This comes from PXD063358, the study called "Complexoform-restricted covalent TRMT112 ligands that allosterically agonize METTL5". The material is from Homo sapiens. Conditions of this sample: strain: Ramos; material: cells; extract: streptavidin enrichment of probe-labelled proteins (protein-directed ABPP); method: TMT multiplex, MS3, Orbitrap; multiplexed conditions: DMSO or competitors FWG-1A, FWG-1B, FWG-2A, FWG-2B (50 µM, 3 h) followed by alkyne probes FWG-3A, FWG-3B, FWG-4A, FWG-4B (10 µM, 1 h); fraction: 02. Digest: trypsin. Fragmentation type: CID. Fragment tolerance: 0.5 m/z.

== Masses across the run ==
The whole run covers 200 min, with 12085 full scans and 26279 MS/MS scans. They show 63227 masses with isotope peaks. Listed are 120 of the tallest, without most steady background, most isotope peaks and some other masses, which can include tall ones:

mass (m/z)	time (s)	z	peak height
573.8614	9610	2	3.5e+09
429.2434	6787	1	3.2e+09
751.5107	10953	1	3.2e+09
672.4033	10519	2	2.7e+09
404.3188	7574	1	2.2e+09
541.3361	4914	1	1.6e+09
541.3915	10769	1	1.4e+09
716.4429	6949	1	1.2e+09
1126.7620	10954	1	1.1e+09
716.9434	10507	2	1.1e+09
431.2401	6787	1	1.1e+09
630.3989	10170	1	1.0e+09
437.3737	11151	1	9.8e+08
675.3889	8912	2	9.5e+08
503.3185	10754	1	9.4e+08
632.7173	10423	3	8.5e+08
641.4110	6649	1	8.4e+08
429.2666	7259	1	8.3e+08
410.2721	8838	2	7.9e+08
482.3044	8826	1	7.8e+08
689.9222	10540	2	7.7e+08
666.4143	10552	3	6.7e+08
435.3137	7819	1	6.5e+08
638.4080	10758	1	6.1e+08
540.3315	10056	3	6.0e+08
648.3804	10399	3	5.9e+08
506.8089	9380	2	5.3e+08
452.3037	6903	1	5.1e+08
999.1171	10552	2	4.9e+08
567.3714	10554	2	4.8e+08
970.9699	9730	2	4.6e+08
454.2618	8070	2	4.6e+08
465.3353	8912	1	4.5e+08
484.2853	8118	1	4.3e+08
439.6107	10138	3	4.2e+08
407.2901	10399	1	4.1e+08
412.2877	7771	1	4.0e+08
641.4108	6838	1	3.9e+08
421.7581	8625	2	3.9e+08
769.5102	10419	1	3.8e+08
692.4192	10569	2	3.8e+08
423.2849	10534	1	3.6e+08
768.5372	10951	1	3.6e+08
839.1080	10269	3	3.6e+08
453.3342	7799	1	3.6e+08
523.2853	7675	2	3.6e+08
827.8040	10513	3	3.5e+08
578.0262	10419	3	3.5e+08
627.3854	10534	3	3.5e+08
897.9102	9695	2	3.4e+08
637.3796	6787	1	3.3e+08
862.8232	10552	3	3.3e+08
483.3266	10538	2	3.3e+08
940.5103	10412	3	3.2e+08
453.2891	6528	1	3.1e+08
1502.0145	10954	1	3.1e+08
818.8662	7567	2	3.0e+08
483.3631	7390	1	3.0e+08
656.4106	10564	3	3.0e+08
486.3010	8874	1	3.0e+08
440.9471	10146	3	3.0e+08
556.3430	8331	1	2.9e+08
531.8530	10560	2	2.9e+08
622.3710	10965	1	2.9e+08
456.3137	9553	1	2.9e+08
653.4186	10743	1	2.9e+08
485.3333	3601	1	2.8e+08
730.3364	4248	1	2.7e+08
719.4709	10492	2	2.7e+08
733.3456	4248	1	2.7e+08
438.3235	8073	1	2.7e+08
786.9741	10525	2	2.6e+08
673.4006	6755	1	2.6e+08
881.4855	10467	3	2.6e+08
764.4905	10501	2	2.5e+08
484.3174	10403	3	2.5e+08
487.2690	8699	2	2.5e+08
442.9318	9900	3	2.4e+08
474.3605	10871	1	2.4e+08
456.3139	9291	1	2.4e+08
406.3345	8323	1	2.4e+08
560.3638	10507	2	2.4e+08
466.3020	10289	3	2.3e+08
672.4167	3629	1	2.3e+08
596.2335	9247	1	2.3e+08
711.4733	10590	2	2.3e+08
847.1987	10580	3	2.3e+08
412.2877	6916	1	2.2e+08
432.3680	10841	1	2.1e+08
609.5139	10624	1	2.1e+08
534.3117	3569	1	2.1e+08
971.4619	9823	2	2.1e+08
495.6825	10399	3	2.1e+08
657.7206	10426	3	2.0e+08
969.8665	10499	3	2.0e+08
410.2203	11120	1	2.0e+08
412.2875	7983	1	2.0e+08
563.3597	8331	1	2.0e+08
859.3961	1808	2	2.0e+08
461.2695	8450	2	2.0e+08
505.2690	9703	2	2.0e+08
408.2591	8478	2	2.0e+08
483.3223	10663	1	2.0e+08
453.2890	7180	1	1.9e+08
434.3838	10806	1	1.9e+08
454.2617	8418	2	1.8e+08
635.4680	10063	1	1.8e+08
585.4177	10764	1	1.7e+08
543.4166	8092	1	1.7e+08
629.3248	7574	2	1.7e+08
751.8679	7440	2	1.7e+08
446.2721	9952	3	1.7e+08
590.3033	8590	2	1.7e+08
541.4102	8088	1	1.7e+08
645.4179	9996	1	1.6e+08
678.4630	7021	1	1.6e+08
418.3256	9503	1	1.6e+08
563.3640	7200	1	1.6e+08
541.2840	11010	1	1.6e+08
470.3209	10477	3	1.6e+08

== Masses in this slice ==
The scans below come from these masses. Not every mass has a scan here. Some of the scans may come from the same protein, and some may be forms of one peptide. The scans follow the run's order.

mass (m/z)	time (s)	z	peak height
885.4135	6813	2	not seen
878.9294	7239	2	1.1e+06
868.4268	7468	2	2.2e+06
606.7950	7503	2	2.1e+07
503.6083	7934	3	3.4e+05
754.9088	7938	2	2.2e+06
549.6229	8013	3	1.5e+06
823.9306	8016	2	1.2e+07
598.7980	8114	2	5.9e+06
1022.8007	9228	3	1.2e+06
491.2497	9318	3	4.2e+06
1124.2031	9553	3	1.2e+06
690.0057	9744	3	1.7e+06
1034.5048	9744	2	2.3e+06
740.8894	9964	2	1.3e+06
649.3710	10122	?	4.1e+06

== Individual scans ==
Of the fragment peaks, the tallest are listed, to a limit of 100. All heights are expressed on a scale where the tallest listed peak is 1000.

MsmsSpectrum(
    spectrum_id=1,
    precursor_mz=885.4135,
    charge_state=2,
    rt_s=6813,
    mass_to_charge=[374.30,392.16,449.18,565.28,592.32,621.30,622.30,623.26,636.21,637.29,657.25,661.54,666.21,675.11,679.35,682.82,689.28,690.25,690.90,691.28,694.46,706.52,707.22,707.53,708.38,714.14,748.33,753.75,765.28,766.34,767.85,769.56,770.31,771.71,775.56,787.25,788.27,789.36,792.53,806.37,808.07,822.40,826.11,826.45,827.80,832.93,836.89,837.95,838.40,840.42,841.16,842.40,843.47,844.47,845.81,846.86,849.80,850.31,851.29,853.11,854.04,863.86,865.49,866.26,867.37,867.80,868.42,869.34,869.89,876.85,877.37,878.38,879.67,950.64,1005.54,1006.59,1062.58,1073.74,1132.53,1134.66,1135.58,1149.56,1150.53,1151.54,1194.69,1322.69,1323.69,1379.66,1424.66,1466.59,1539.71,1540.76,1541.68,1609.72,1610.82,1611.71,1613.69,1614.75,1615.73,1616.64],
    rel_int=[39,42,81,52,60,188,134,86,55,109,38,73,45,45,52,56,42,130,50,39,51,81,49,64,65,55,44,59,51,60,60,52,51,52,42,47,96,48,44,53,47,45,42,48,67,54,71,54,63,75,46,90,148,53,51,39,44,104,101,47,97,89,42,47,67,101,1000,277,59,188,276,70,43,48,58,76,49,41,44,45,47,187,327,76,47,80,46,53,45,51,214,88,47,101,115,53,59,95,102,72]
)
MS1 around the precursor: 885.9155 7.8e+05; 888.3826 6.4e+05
Best hit: (tmtpro)-SNDSGIQQSSDDGR
Certainty: good
Labelled peaks:
| m/z | ion |
|---|---|
| 636.21 | y6 |
| 1005.54 | y9 |
| 1062.58 | y10 |
| 1149.56 | y11 |
| 392.16 | b1 |
| 621.30 | b3 |
| 708.38 | b4 |
| 765.28 | b5 |
| 1006.59 | b7 |
| 1134.66 | b8 |
| 1132.53 | y11-NH3 |
| 690.25 | b4-H2O |
| 748.33 | b5-NH3 |
| 850.31 | a6 |
| 877.37 | precursor-NH3^2+ |

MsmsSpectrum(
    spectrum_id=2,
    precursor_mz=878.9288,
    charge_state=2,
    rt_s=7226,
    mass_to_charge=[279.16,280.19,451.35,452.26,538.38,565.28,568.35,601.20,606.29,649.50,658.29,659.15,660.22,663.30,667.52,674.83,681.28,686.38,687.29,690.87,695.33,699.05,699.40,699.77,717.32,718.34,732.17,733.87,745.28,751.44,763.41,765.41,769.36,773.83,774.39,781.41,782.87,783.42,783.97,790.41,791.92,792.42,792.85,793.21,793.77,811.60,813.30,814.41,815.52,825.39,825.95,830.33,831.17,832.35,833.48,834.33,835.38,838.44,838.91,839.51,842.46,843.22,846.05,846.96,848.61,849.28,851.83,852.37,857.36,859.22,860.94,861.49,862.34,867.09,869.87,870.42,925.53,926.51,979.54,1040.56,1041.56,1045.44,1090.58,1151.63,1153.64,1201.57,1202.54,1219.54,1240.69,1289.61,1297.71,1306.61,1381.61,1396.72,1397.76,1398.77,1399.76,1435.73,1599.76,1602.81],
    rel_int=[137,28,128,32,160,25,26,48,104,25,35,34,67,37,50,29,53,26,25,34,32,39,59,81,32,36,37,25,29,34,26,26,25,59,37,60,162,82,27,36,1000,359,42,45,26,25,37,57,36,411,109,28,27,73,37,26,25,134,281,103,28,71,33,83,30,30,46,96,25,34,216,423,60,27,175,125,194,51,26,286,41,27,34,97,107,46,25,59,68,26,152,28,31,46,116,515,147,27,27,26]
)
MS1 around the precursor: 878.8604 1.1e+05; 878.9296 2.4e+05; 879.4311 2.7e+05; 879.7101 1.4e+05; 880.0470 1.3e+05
Best hit: SSPSTGSLDSGNESK(tmtpro)
Certainty: firm
Labelled peaks:
| m/z | ion |
|---|---|
| 451.35 | y1 |
| 538.38 | y2 |
| 667.52 | y3 |
| 781.41 | y4 |
| 838.44 | y5 |
| 925.53 | y6 |
| 1040.56 | y7 |
| 1153.64 | y8 |
| 1240.69 | y9 |
| 1297.71 | y10 |
| 1398.77 | y11 |
| 699.77 | y11^2+ |
| 791.92 | y13^2+ |
| 717.32 | b8 |
| 832.35 | b9 |
| 1090.58 | b12 |
| 1219.54 | b13 |
| 1306.61 | b14 |
| 763.41 | y4-H2O |
| 699.40 | b8-H2O |
| 814.41 | b9-H2O |
| 1201.57 | b13-H2O |
| 1289.61 | b14-NH3 |
| 869.87 | precursor-H2O^2+ |
| 452.26 | y1 isotope |
| 815.52 | b9-H2O isotope |
| 833.48 | b9 isotope |
| 926.51 | y6 isotope |
| 1041.56 | y7 isotope |
| 1399.76 | y11 isotope |

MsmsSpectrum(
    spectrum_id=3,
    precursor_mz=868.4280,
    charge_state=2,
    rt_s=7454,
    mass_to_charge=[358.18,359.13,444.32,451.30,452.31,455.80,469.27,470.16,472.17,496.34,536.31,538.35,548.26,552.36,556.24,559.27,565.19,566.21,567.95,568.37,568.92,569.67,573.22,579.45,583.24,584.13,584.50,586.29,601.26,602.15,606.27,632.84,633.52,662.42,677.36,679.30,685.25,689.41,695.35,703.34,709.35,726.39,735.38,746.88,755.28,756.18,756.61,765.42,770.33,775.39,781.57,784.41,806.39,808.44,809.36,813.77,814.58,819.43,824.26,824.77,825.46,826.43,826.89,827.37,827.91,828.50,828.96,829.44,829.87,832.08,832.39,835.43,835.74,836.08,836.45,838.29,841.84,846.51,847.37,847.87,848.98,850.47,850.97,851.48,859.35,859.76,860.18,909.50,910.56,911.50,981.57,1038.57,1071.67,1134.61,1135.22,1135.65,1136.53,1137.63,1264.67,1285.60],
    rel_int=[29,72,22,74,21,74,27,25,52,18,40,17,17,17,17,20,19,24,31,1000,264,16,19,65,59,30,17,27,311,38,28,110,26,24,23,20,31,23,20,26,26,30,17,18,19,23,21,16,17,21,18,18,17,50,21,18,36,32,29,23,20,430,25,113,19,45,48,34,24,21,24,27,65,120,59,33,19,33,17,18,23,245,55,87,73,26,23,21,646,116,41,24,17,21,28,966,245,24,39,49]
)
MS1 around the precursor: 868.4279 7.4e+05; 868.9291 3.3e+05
Best hit: DQDLEPGAPSM(ox)GAK(tmtpro)
Certainty: firm
Labelled peaks:
| m/z | ion |
|---|---|
| 451.30 | y1 |
| 579.45 | y3 |
| 726.39 | y4 |
| 910.56 | y6 |
| 981.57 | y7 |
| 1038.57 | y8 |
| 1135.65 | y9 |
| 568.37 | y9^2+ |
| 1264.67 | y10 |
| 632.84 | y10^2+ |
| 359.13 | b3 |
| 472.17 | b4 |
| 601.26 | b5 |
| 826.43 | b8 |
| 1285.60 | b13 |
| 583.24 | b5-H2O |
| 808.44 | b8-H2O |
| 444.32 | a4 |
| 452.31 | y1 isotope |
| 602.15 | b5 isotope |
| 911.50 | y6 isotope |
| 1136.53 | y9 isotope |

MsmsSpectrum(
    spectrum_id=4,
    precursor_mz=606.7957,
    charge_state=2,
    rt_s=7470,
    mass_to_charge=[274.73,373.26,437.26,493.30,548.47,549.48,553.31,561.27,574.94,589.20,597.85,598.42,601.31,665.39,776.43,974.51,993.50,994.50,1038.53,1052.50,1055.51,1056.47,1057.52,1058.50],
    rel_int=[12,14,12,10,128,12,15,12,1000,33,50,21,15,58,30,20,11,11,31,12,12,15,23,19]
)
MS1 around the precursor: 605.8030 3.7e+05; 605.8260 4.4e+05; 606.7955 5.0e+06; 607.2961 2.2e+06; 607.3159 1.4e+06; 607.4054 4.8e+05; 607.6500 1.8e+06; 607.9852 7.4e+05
Best hit: (tmtpro)-AGDVEM(ox)DR
Certainty: good
Labelled peaks:
| m/z | ion |
|---|---|
| 437.26 | y3 |
| 665.39 | y5 |
| 548.47 | b3 |
| 776.43 | b5 |
| 1038.53 | b7 |
| 597.85 | precursor-H2O^2+ |
| 549.48 | b3 isotope |

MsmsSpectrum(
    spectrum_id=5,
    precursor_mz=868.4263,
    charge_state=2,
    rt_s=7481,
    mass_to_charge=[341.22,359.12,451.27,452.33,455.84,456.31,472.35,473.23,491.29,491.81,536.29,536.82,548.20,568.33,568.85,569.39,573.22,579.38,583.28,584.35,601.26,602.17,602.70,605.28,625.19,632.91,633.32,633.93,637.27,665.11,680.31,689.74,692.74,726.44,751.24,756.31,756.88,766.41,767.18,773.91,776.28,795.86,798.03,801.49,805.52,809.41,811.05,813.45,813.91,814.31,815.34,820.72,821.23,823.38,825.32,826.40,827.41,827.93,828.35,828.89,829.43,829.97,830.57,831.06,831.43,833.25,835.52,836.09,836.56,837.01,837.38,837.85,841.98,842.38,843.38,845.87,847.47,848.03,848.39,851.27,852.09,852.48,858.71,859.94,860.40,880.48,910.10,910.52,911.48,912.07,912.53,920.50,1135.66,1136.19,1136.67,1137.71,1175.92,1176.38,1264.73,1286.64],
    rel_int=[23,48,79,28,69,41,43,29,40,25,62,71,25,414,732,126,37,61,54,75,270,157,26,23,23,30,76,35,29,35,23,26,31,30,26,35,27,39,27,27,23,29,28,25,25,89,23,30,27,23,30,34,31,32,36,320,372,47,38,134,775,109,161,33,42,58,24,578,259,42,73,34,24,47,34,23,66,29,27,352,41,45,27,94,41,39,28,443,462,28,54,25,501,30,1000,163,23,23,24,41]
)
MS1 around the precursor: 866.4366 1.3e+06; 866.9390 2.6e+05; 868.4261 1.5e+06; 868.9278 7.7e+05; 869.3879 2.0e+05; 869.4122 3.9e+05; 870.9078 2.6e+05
Same precursor as scan 3 and at about the same time. Shared peaks include that scan's b8, y1, y3, y4, y6, y9, y9^2+ and y10.
Best hit: DQDLEPGAPSM(ox)GAK(tmtpro)
Certainty: firm
Labelled peaks:
| m/z | ion |
|---|---|
| 451.27 | y1 |
| 579.38 | y3 |
| 726.44 | y4 |
| 813.45 | y5 |
| 910.52 | y6 |
| 1135.66 | y9 |
| 568.33 | y9^2+ |
| 1264.73 | y10 |
| 359.12 | b3 |
| 601.26 | b5 |
| 826.40 | b8 |
| 341.22 | b3-H2O |
| 583.28 | b5-H2O |
| 680.31 | b6-H2O |
| 809.41 | b8-NH3 |
| 452.33 | y1 isotope |

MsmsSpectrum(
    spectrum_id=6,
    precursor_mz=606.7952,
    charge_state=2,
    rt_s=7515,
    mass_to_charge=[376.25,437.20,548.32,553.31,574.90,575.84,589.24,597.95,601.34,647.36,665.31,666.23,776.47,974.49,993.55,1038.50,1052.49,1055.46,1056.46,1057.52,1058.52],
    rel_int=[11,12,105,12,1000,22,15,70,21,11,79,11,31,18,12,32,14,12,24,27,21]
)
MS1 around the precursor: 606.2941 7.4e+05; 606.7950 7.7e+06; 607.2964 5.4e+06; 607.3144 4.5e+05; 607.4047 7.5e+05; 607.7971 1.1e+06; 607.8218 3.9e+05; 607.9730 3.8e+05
Same precursor as scan 4. The peaks in common include that scan's b3, b5, b7, y3 and y5.
Best hit: (tmtpro)-AGDVEM(ox)DR
Certainty: firm
Labelled peaks:
| m/z | ion |
|---|---|
| 437.20 | y3 |
| 665.31 | y5 |
| 376.25 | b1 |
| 548.32 | b3 |
| 776.47 | b5 |
| 1038.50 | b7 |
| 597.95 | precursor-H2O^2+ |
| 666.23 | y5 isotope |

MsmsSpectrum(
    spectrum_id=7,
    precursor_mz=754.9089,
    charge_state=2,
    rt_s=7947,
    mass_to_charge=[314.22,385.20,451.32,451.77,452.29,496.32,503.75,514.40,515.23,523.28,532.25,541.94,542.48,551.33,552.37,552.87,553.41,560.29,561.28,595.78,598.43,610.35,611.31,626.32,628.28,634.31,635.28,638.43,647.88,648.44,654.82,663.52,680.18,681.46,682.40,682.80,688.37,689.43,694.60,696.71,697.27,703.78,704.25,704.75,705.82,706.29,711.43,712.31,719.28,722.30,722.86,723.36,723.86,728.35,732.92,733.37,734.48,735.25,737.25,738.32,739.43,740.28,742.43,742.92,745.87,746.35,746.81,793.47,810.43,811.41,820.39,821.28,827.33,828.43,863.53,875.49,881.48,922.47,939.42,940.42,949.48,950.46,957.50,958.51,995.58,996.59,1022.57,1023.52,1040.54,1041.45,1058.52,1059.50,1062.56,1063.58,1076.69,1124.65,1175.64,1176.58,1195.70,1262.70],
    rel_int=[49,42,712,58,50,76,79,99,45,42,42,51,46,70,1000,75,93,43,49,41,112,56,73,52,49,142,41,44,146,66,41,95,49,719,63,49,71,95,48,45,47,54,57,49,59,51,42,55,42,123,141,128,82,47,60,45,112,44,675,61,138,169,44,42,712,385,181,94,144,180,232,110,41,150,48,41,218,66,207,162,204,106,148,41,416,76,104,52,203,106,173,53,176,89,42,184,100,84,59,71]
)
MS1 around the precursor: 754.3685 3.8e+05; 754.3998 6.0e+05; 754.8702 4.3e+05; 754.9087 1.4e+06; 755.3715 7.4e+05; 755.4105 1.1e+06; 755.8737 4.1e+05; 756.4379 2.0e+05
Best hit: LTVAENEAETK(tmtpro)
Certainty: firm
Labelled peaks:
| m/z | ion |
|---|---|
| 451.32 | y1 |
| 552.37 | y2 |
| 681.46 | y3 |
| 881.48 | y5 |
| 995.58 | y6 |
| 1124.65 | y7 |
| 1195.70 | y8 |
| 598.43 | y8^2+ |
| 647.88 | y9^2+ |
| 314.22 | b3 |
| 385.20 | b4 |
| 514.40 | b5 |
| 628.28 | b6 |
| 828.43 | b8 |
| 957.50 | b9 |
| 1058.52 | b10 |
| 734.48 | y4-H2O |
| 863.53 | y5-H2O |
| 496.32 | b5-H2O |
| 610.35 | b6-H2O |
| 611.31 | b6-NH3 |
| 739.43 | b7-H2O |
| 740.28 | b7-NH3 |
| 810.43 | b8-H2O |
| 811.41 | b8-NH3 |
| 939.42 | b9-H2O |
| 1040.54 | b10-H2O |
| 745.87 | precursor-H2O^2+ |
| 515.23 | b5 isotope |
| 682.40 | y3 isotope |
| 958.51 | b9 isotope |
| 996.59 | y6 isotope |
| 1059.50 | b10 isotope |

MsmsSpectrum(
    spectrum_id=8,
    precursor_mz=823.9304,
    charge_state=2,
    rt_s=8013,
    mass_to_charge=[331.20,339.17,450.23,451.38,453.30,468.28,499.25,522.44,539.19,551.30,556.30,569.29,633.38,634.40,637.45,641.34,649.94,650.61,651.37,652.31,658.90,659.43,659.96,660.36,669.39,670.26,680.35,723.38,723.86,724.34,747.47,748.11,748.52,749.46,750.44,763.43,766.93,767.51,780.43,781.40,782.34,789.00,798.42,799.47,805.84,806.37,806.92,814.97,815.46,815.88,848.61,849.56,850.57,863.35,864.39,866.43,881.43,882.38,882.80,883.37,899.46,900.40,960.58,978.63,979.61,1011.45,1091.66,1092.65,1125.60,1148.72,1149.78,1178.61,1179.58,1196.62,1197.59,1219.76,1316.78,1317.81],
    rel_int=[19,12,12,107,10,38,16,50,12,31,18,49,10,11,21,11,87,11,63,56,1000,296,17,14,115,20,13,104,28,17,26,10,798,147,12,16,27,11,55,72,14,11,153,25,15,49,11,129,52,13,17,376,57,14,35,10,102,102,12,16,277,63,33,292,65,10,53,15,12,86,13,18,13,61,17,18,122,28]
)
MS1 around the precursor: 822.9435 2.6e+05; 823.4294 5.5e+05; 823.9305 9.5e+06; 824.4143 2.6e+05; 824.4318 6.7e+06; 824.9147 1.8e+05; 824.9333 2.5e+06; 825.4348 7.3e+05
Best hit: NSEPAGLETPEAK(tmtpro)
Certainty: firm
Labelled peaks:
| m/z | ion |
|---|---|
| 451.38 | y1 |
| 522.44 | y2 |
| 748.52 | y4 |
| 849.56 | y5 |
| 978.63 | y6 |
| 1091.66 | y7 |
| 1148.72 | y8 |
| 1316.78 | y10 |
| 658.90 | y10^2+ |
| 723.38 | y11^2+ |
| 766.93 | y12^2+ |
| 669.39 | b7 |
| 798.42 | b8 |
| 899.46 | b9 |
| 1196.62 | b12 |
| 960.58 | y6-H2O |
| 649.94 | y10-H2O^2+ |
| 780.43 | b8-H2O |
| 781.40 | b8-NH3 |
| 881.43 | b9-H2O |
| 814.97 | precursor-H2O^2+ |
| 670.26 | b7 isotope |
| 749.46 | y4 isotope |
| 782.34 | b8-NH3 isotope |
| 799.47 | b8 isotope |
| 850.57 | y5 isotope |
| 900.40 | b9 isotope |
| 1092.65 | y7 isotope |
| 1149.78 | y8 isotope |
| 1197.59 | b12 isotope |
| 1317.81 | y10 isotope |

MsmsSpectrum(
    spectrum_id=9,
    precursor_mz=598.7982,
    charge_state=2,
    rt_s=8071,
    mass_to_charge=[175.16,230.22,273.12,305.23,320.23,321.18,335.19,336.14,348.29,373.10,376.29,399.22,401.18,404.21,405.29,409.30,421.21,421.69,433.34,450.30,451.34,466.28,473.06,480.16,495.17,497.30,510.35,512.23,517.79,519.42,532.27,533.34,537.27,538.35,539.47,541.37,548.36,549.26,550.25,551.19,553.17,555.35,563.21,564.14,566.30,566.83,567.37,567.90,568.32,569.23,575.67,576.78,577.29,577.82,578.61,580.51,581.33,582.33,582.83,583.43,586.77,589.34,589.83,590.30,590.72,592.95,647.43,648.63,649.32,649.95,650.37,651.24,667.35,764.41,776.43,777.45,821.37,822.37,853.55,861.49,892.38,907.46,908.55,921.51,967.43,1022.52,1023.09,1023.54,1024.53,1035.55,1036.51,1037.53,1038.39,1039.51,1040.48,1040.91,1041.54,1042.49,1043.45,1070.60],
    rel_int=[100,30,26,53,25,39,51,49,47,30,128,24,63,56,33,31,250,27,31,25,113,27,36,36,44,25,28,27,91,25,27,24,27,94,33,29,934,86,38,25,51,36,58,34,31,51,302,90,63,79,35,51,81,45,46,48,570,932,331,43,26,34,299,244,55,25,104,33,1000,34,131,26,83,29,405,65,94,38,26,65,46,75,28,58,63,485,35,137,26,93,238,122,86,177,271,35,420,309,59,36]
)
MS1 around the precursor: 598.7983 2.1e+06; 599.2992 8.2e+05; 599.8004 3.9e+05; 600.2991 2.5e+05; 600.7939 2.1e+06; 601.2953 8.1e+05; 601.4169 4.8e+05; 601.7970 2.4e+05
Compared with scan 6, this peptide measures about 15.99 Da lighter. Recurring here: scan 6's b1, b3 and b5. Shifted by that mass: scan 6's b7 to 1022.52, y3 to 421.21, y5 to 649.32.
Best hit: (tmtpro)-AGDVEMDR
Certainty: firm
Labelled peaks:
| m/z | ion |
|---|---|
| 175.16 | y1 |
| 421.21 | y3 |
| 649.32 | y5 |
| 764.41 | y6 |
| 821.37 | y7 |
| 376.29 | b1 |
| 433.34 | b2 |
| 548.36 | b3 |
| 647.43 | b4 |
| 776.43 | b5 |
| 907.46 | b6 |
| 1022.52 | b7 |
| 273.12 | y2-NH3 |
| 404.21 | y3-NH3 |
| 532.27 | y4-H2O |
| 348.29 | a1 |
| 589.83 | precursor-H2O^2+ |
| 549.26 | b3 isotope |
| 648.63 | b4 isotope |
| 777.45 | b5 isotope |
| 822.37 | y7 isotope |
| 908.55 | b6 isotope |

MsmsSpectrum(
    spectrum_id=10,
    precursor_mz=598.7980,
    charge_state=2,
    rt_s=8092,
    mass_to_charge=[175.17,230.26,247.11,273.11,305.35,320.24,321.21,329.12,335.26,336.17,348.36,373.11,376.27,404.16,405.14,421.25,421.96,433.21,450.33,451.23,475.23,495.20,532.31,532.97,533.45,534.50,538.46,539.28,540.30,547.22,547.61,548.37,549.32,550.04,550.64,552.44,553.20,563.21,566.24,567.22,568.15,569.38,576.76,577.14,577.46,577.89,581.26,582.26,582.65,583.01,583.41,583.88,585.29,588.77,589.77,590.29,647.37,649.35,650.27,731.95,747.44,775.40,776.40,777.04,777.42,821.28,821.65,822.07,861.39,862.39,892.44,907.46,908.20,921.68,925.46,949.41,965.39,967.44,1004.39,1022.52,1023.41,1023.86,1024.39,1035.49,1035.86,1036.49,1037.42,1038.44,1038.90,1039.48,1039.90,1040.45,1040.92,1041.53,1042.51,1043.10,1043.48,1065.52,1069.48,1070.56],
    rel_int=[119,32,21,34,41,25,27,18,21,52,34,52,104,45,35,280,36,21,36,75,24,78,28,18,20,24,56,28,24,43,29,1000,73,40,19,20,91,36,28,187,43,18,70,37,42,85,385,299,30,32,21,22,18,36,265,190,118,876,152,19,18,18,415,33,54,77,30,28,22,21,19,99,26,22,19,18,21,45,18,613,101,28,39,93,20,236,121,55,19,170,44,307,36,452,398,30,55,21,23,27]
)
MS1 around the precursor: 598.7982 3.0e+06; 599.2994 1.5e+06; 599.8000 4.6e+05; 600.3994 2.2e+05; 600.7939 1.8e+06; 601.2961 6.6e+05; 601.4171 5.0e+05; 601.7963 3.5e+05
Same precursor as scan 9 and at about the same time. The peaks in common include that scan's b4, b5, b6, b7, y1, y3, y5 and y7.
Best hit: (tmtpro)-AGDVEMDR
Certainty: firm
Labelled peaks:
| m/z | ion |
|---|---|
| 175.17 | y1 |
| 421.25 | y3 |
| 649.35 | y5 |
| 821.28 | y7 |
| 376.27 | b1 |
| 433.21 | b2 |
| 548.37 | b3 |
| 647.37 | b4 |
| 776.40 | b5 |
| 907.46 | b6 |
| 1022.52 | b7 |
| 273.11 | y2-NH3 |
| 404.16 | y3-NH3 |
| 532.31 | y4-H2O |
| 348.36 | a1 |
| 589.77 | precursor-H2O^2+ |
| 549.32 | b3 isotope |
| 650.27 | y5 isotope |
| 1023.41 | b7 isotope |

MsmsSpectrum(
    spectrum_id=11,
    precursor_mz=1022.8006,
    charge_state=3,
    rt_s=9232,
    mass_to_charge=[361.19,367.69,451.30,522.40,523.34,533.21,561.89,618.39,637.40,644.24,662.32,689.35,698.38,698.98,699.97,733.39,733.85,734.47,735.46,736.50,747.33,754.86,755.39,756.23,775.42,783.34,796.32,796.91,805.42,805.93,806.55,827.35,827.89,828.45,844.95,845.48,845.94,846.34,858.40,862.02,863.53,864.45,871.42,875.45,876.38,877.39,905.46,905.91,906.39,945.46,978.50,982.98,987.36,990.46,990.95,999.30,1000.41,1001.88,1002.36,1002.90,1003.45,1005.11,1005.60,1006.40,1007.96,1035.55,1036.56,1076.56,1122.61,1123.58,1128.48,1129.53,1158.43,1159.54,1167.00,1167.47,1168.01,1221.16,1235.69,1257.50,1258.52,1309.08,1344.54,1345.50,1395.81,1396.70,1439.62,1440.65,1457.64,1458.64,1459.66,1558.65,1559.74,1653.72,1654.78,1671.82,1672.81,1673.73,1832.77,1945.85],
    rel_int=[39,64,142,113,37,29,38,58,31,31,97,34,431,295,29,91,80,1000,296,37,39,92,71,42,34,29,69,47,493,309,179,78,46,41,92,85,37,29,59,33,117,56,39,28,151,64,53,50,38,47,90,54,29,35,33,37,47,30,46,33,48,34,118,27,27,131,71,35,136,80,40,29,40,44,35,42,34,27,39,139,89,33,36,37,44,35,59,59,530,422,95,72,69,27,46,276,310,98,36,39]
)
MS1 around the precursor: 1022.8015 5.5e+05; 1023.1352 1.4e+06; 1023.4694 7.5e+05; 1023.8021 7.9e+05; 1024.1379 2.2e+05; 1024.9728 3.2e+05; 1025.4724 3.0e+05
Best hit: SEPPSEENEEESITLC(cam)LSGDEPDAK(tmtpro)
Certainty: firm
Labelled peaks:
| m/z | ion |
|---|---|
| 451.30 | y1 |
| 522.40 | y2 |
| 637.40 | y3 |
| 734.47 | y4 |
| 863.53 | y5 |
| 978.50 | y6 |
| 1035.55 | y7 |
| 1122.61 | y8 |
| 561.89 | y8^2+ |
| 1235.69 | y9 |
| 618.39 | y9^2+ |
| 1395.81 | y10 |
| 698.38 | y10^2+ |
| 754.86 | y11^2+ |
| 805.42 | y12^2+ |
| 862.02 | y13^2+ |
| 905.46 | y14^2+ |
| 1128.48 | b10 |
| 1257.50 | b11 |
| 1344.54 | b12 |
| 1457.64 | b13 |
| 1558.65 | b14 |
| 1671.82 | b15 |
| 1167.00 | b21^2+ |
| 845.48 | y5-H2O |
| 1439.62 | b13-H2O |
| 1653.72 | b15-H2O |
| 1654.78 | b15-NH3 |
| 523.34 | y2 isotope |
| 735.46 | y4 isotope |
| 864.45 | y5 isotope |
| 1036.56 | y7 isotope |
| 1123.58 | y8 isotope |
| 1129.53 | b10 isotope |
| 1258.52 | b11 isotope |
| 1345.50 | b12 isotope |
| 1396.70 | y10 isotope |
| 1458.64 | b13 isotope |
| 1559.74 | b14 isotope |
| 1672.81 | b15 isotope |

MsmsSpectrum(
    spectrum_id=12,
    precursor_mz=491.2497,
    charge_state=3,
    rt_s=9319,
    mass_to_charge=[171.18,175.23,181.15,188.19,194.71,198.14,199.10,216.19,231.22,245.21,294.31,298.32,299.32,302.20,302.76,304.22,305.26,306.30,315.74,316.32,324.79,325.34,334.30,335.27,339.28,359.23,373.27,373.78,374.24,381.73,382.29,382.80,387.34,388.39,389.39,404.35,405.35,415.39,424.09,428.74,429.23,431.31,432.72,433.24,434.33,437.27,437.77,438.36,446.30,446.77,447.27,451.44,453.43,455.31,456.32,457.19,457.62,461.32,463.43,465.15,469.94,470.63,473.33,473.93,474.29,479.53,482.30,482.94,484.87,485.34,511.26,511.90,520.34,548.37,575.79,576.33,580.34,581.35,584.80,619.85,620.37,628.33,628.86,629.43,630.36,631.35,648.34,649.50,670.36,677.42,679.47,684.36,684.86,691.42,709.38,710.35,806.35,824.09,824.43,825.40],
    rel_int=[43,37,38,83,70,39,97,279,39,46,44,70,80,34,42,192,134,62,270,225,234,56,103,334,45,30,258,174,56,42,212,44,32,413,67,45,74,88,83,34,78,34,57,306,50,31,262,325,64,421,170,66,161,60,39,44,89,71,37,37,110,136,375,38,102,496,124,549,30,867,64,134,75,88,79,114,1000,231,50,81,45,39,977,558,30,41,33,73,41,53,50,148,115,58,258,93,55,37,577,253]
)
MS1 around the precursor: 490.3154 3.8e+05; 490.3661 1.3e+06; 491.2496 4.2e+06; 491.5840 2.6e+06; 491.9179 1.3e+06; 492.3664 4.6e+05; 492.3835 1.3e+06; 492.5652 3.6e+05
Best hit: NTK(tmtpro)DEFEER
Certainty: firm
Labelled peaks:
| m/z | ion |
|---|---|
| 175.23 | y1 |
| 304.22 | y2 |
| 433.24 | y3 |
| 580.34 | y4 |
| 709.38 | y5 |
| 824.43 | y6 |
| 628.86 | y7^2+ |
| 216.19 | b2 |
| 324.79 | b3^2+ |
| 382.29 | b4^2+ |
| 446.77 | b5^2+ |
| 520.34 | b6^2+ |
| 198.14 | b2-H2O |
| 199.10 | b2-NH3 |
| 373.27 | b4-H2O^2+ |
| 437.77 | b5-H2O^2+ |
| 188.19 | a2 |
| 485.34 | precursor-H2O^3+ |
| 434.33 | y3 isotope |
| 581.35 | y4 isotope |
| 710.35 | y5 isotope |
| 825.40 | y6 isotope |

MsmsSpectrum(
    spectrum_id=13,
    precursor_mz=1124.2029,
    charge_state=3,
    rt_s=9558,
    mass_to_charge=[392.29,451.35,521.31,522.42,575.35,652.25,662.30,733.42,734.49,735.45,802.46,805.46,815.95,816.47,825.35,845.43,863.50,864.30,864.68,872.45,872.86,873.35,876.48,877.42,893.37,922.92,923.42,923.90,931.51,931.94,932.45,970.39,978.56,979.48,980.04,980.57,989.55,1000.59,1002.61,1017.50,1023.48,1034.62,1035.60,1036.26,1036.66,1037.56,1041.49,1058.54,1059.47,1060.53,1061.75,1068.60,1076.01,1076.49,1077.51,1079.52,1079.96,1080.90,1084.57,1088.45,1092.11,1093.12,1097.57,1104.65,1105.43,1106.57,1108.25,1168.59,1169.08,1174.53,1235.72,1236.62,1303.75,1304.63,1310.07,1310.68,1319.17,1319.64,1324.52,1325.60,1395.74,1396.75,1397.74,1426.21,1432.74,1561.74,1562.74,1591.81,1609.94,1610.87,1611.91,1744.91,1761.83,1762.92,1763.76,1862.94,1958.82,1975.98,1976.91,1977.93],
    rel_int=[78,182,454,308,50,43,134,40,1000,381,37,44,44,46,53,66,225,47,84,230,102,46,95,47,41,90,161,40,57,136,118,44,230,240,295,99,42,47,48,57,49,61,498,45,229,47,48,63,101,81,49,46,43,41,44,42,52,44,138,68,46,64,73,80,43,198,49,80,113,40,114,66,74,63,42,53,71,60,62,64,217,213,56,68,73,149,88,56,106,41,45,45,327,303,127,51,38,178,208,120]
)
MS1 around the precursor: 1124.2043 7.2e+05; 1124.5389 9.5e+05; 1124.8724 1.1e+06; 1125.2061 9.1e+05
Against scan 11, the neutral mass is about 304.21 Da heavier. Recurring here: that scan's y2, y4, y5, y6, y7, y9, y10 and y12^2+. Shifted by that mass: that scan's b10 to 1432.74, b11 to 1561.74, b13 to 1761.83, b14 to 1862.94, b15 to 1975.98.
Best hit: (tmtpro)-SEPPSEENEEESITLC(cam)LSGDEPDAK(tmtpro)
Certainty: firm
Labelled peaks:
| m/z | ion |
|---|---|
| 451.35 | y1 |
| 522.42 | y2 |
| 734.49 | y4 |
| 863.50 | y5 |
| 978.56 | y6 |
| 1035.60 | y7 |
| 1235.72 | y9 |
| 1395.74 | y10 |
| 1609.94 | y12 |
| 805.46 | y12^2+ |
| 1034.62 | y16^2+ |
| 392.29 | b1 |
| 521.31 | b2 |
| 802.46 | b5 |
| 931.51 | b6 |
| 1174.53 | b8 |
| 1303.75 | b9 |
| 1432.74 | b10 |
| 1561.74 | b11 |
| 1761.83 | b13 |
| 1862.94 | b14 |
| 931.94 | b14^2+ |
| 1975.98 | b15 |
| 1068.60 | b16^2+ |
| 1168.59 | b18^2+ |
| 1319.17 | b21^2+ |
| 845.43 | y5-H2O |
| 1017.50 | y7-H2O |
| 1104.65 | y8-H2O |
| 1591.81 | y12-H2O |
| 815.95 | b12-H2O^2+ |
| 872.45 | b13-H2O^2+ |
| 922.92 | b14-H2O^2+ |
| 979.48 | b15-H2O^2+ |
| 1059.47 | b16-H2O^2+ |
| 735.45 | y4 isotope |
| 864.30 | y5 isotope |
| 1236.62 | y9 isotope |
| 1304.63 | b9 isotope |
| 1396.75 | y10 isotope |
| 1562.74 | b11 isotope |
| 1610.87 | y12 isotope |
| 1762.92 | b13 isotope |
| 1976.91 | b15 isotope |

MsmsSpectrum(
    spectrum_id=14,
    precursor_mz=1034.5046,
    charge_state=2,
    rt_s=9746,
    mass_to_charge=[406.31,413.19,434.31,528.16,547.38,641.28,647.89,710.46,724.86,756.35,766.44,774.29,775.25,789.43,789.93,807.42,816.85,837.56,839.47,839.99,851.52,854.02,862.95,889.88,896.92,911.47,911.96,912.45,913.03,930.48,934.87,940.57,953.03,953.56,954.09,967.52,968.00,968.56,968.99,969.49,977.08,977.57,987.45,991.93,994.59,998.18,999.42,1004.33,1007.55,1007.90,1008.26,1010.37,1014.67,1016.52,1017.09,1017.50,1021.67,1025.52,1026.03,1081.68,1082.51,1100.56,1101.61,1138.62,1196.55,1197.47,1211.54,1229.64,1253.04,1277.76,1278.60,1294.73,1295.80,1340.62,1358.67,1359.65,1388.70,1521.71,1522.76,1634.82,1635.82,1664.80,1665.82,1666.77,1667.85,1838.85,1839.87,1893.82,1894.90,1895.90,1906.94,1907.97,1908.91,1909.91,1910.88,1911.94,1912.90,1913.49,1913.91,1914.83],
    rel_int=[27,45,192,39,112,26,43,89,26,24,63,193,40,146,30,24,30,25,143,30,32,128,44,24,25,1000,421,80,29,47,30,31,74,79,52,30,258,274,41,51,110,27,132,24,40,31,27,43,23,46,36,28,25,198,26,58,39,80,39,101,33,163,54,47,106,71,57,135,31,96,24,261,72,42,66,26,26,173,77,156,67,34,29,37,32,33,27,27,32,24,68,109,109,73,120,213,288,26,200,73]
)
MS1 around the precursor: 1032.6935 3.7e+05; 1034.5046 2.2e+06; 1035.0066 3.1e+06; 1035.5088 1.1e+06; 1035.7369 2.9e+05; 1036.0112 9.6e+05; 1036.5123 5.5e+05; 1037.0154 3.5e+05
Best hit: (tmtpro)-EIYEELGRPGEEDLD
Certainty: firm
Labelled peaks:
| m/z | ion |
|---|---|
| 774.29 | y7 |
| 930.48 | y8 |
| 987.45 | y9 |
| 1100.56 | y10 |
| 1229.64 | y11 |
| 1358.67 | y12 |
| 1521.71 | y13 |
| 1634.82 | y14 |
| 434.31 | b1 |
| 547.38 | b2 |
| 710.46 | b3 |
| 839.47 | b4 |
| 968.56 | b5 |
| 1081.68 | b6 |
| 1138.62 | b7 |
| 1294.73 | b8 |
| 789.43 | b11^2+ |
| 854.02 | b12^2+ |
| 911.47 | b13^2+ |
| 968.00 | b14^2+ |
| 756.35 | y7-H2O |
| 1211.54 | y11-H2O |
| 1340.62 | y12-H2O |
| 1277.76 | b8-NH3 |
| 406.31 | a1 |
| 940.57 | a5 |
| 1025.52 | precursor-H2O^2+ |
| 775.25 | y7 isotope |
| 1101.61 | y10 isotope |
| 1278.60 | b8-NH3 isotope |
| 1295.80 | b8 isotope |
| 1359.65 | y12 isotope |
| 1522.76 | y13 isotope |
| 1635.82 | y14 isotope |

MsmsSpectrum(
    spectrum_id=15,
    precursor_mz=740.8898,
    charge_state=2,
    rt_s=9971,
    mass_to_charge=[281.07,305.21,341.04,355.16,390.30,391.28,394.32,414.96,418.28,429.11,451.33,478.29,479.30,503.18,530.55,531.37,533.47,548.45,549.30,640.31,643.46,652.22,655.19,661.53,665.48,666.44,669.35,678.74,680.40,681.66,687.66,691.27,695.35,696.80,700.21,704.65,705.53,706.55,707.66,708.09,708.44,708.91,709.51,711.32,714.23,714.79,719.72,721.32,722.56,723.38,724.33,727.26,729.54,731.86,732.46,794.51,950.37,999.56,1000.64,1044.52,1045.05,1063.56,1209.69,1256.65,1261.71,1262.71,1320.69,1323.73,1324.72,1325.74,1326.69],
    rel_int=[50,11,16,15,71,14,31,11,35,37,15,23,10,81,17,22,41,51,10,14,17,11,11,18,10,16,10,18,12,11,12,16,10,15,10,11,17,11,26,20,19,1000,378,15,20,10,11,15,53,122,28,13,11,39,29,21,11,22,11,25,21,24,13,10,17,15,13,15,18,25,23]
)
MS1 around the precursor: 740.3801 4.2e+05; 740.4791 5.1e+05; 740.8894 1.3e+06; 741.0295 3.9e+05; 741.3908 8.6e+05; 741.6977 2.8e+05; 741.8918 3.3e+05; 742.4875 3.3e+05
Best hit: (tmtpro)-IIM(ox)C(cam)AWNPR
Certainty: good
Labelled peaks:
| m/z | ion |
|---|---|
| 1063.56 | y8 |
| 418.28 | b1 |
| 531.37 | b2 |
| 390.30 | a1 |
| 503.18 | a2 |
| 731.86 | precursor-H2O^2+ |

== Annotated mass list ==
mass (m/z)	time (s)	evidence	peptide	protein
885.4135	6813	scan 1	(tmtpro)-SNDSGIQQSSDDGR	ACAP2
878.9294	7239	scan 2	SSPSTGSLDSGNESK(tmtpro)	ACAP2
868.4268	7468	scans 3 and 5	DQDLEPGAPSM(ox)GAK(tmtpro)	EPRS1
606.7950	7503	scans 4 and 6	(tmtpro)-AGDVEM(ox)DR	BACH2
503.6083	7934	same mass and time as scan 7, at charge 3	LTVAENEAETK(tmtpro)	EPRS1
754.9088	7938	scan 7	LTVAENEAETK(tmtpro)	EPRS1
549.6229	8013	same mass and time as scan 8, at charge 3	NSEPAGLETPEAK(tmtpro)	EPRS1
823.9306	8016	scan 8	NSEPAGLETPEAK(tmtpro)	EPRS1
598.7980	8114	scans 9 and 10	(tmtpro)-AGDVEMDR	BACH2
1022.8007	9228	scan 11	SEPPSEENEEESITLC(cam)LSGDEPDAK(tmtpro)	BACH2
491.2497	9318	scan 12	NTK(tmtpro)DEFEER	EIF5B
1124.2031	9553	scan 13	(tmtpro)-SEPPSEENEEESITLC(cam)LSGDEPDAK(tmtpro)	BACH2
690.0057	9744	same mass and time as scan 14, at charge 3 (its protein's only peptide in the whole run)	(tmtpro)-EIYEELGRPGEEDLD	ZMYM3 (rests on one peptide)
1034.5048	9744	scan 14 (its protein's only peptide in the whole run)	(tmtpro)-EIYEELGRPGEEDLD	ZMYM3 (rests on one peptide)
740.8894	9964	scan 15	(tmtpro)-IIM(ox)C(cam)AWNPR	TYMS
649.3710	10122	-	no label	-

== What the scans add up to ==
- Scans 1 and 2: 2 peptides of Arf-GAP with coiled-coil, ANK repeat and PH domain-containing protein 2 (ACAP2, Q15057). These scans cover residues 378-392 and 560-573 of its 778 residues.
- Scans 3, 5, 7 and 8: 3 peptides of Bifunctional glutamate/proline--tRNA ligase (EPRS1, P07814). These scans cover residues 890-902, 1390-1400 and 1464-1477 of its 1512 residues.
- Scans 4, 6, 9, 10, 11 and 13: 2 peptides of Transcription regulator protein BACH2 (BACH2, Q9BYV9). These scans cover residues 277-301 and 304-311 of its 841 residues.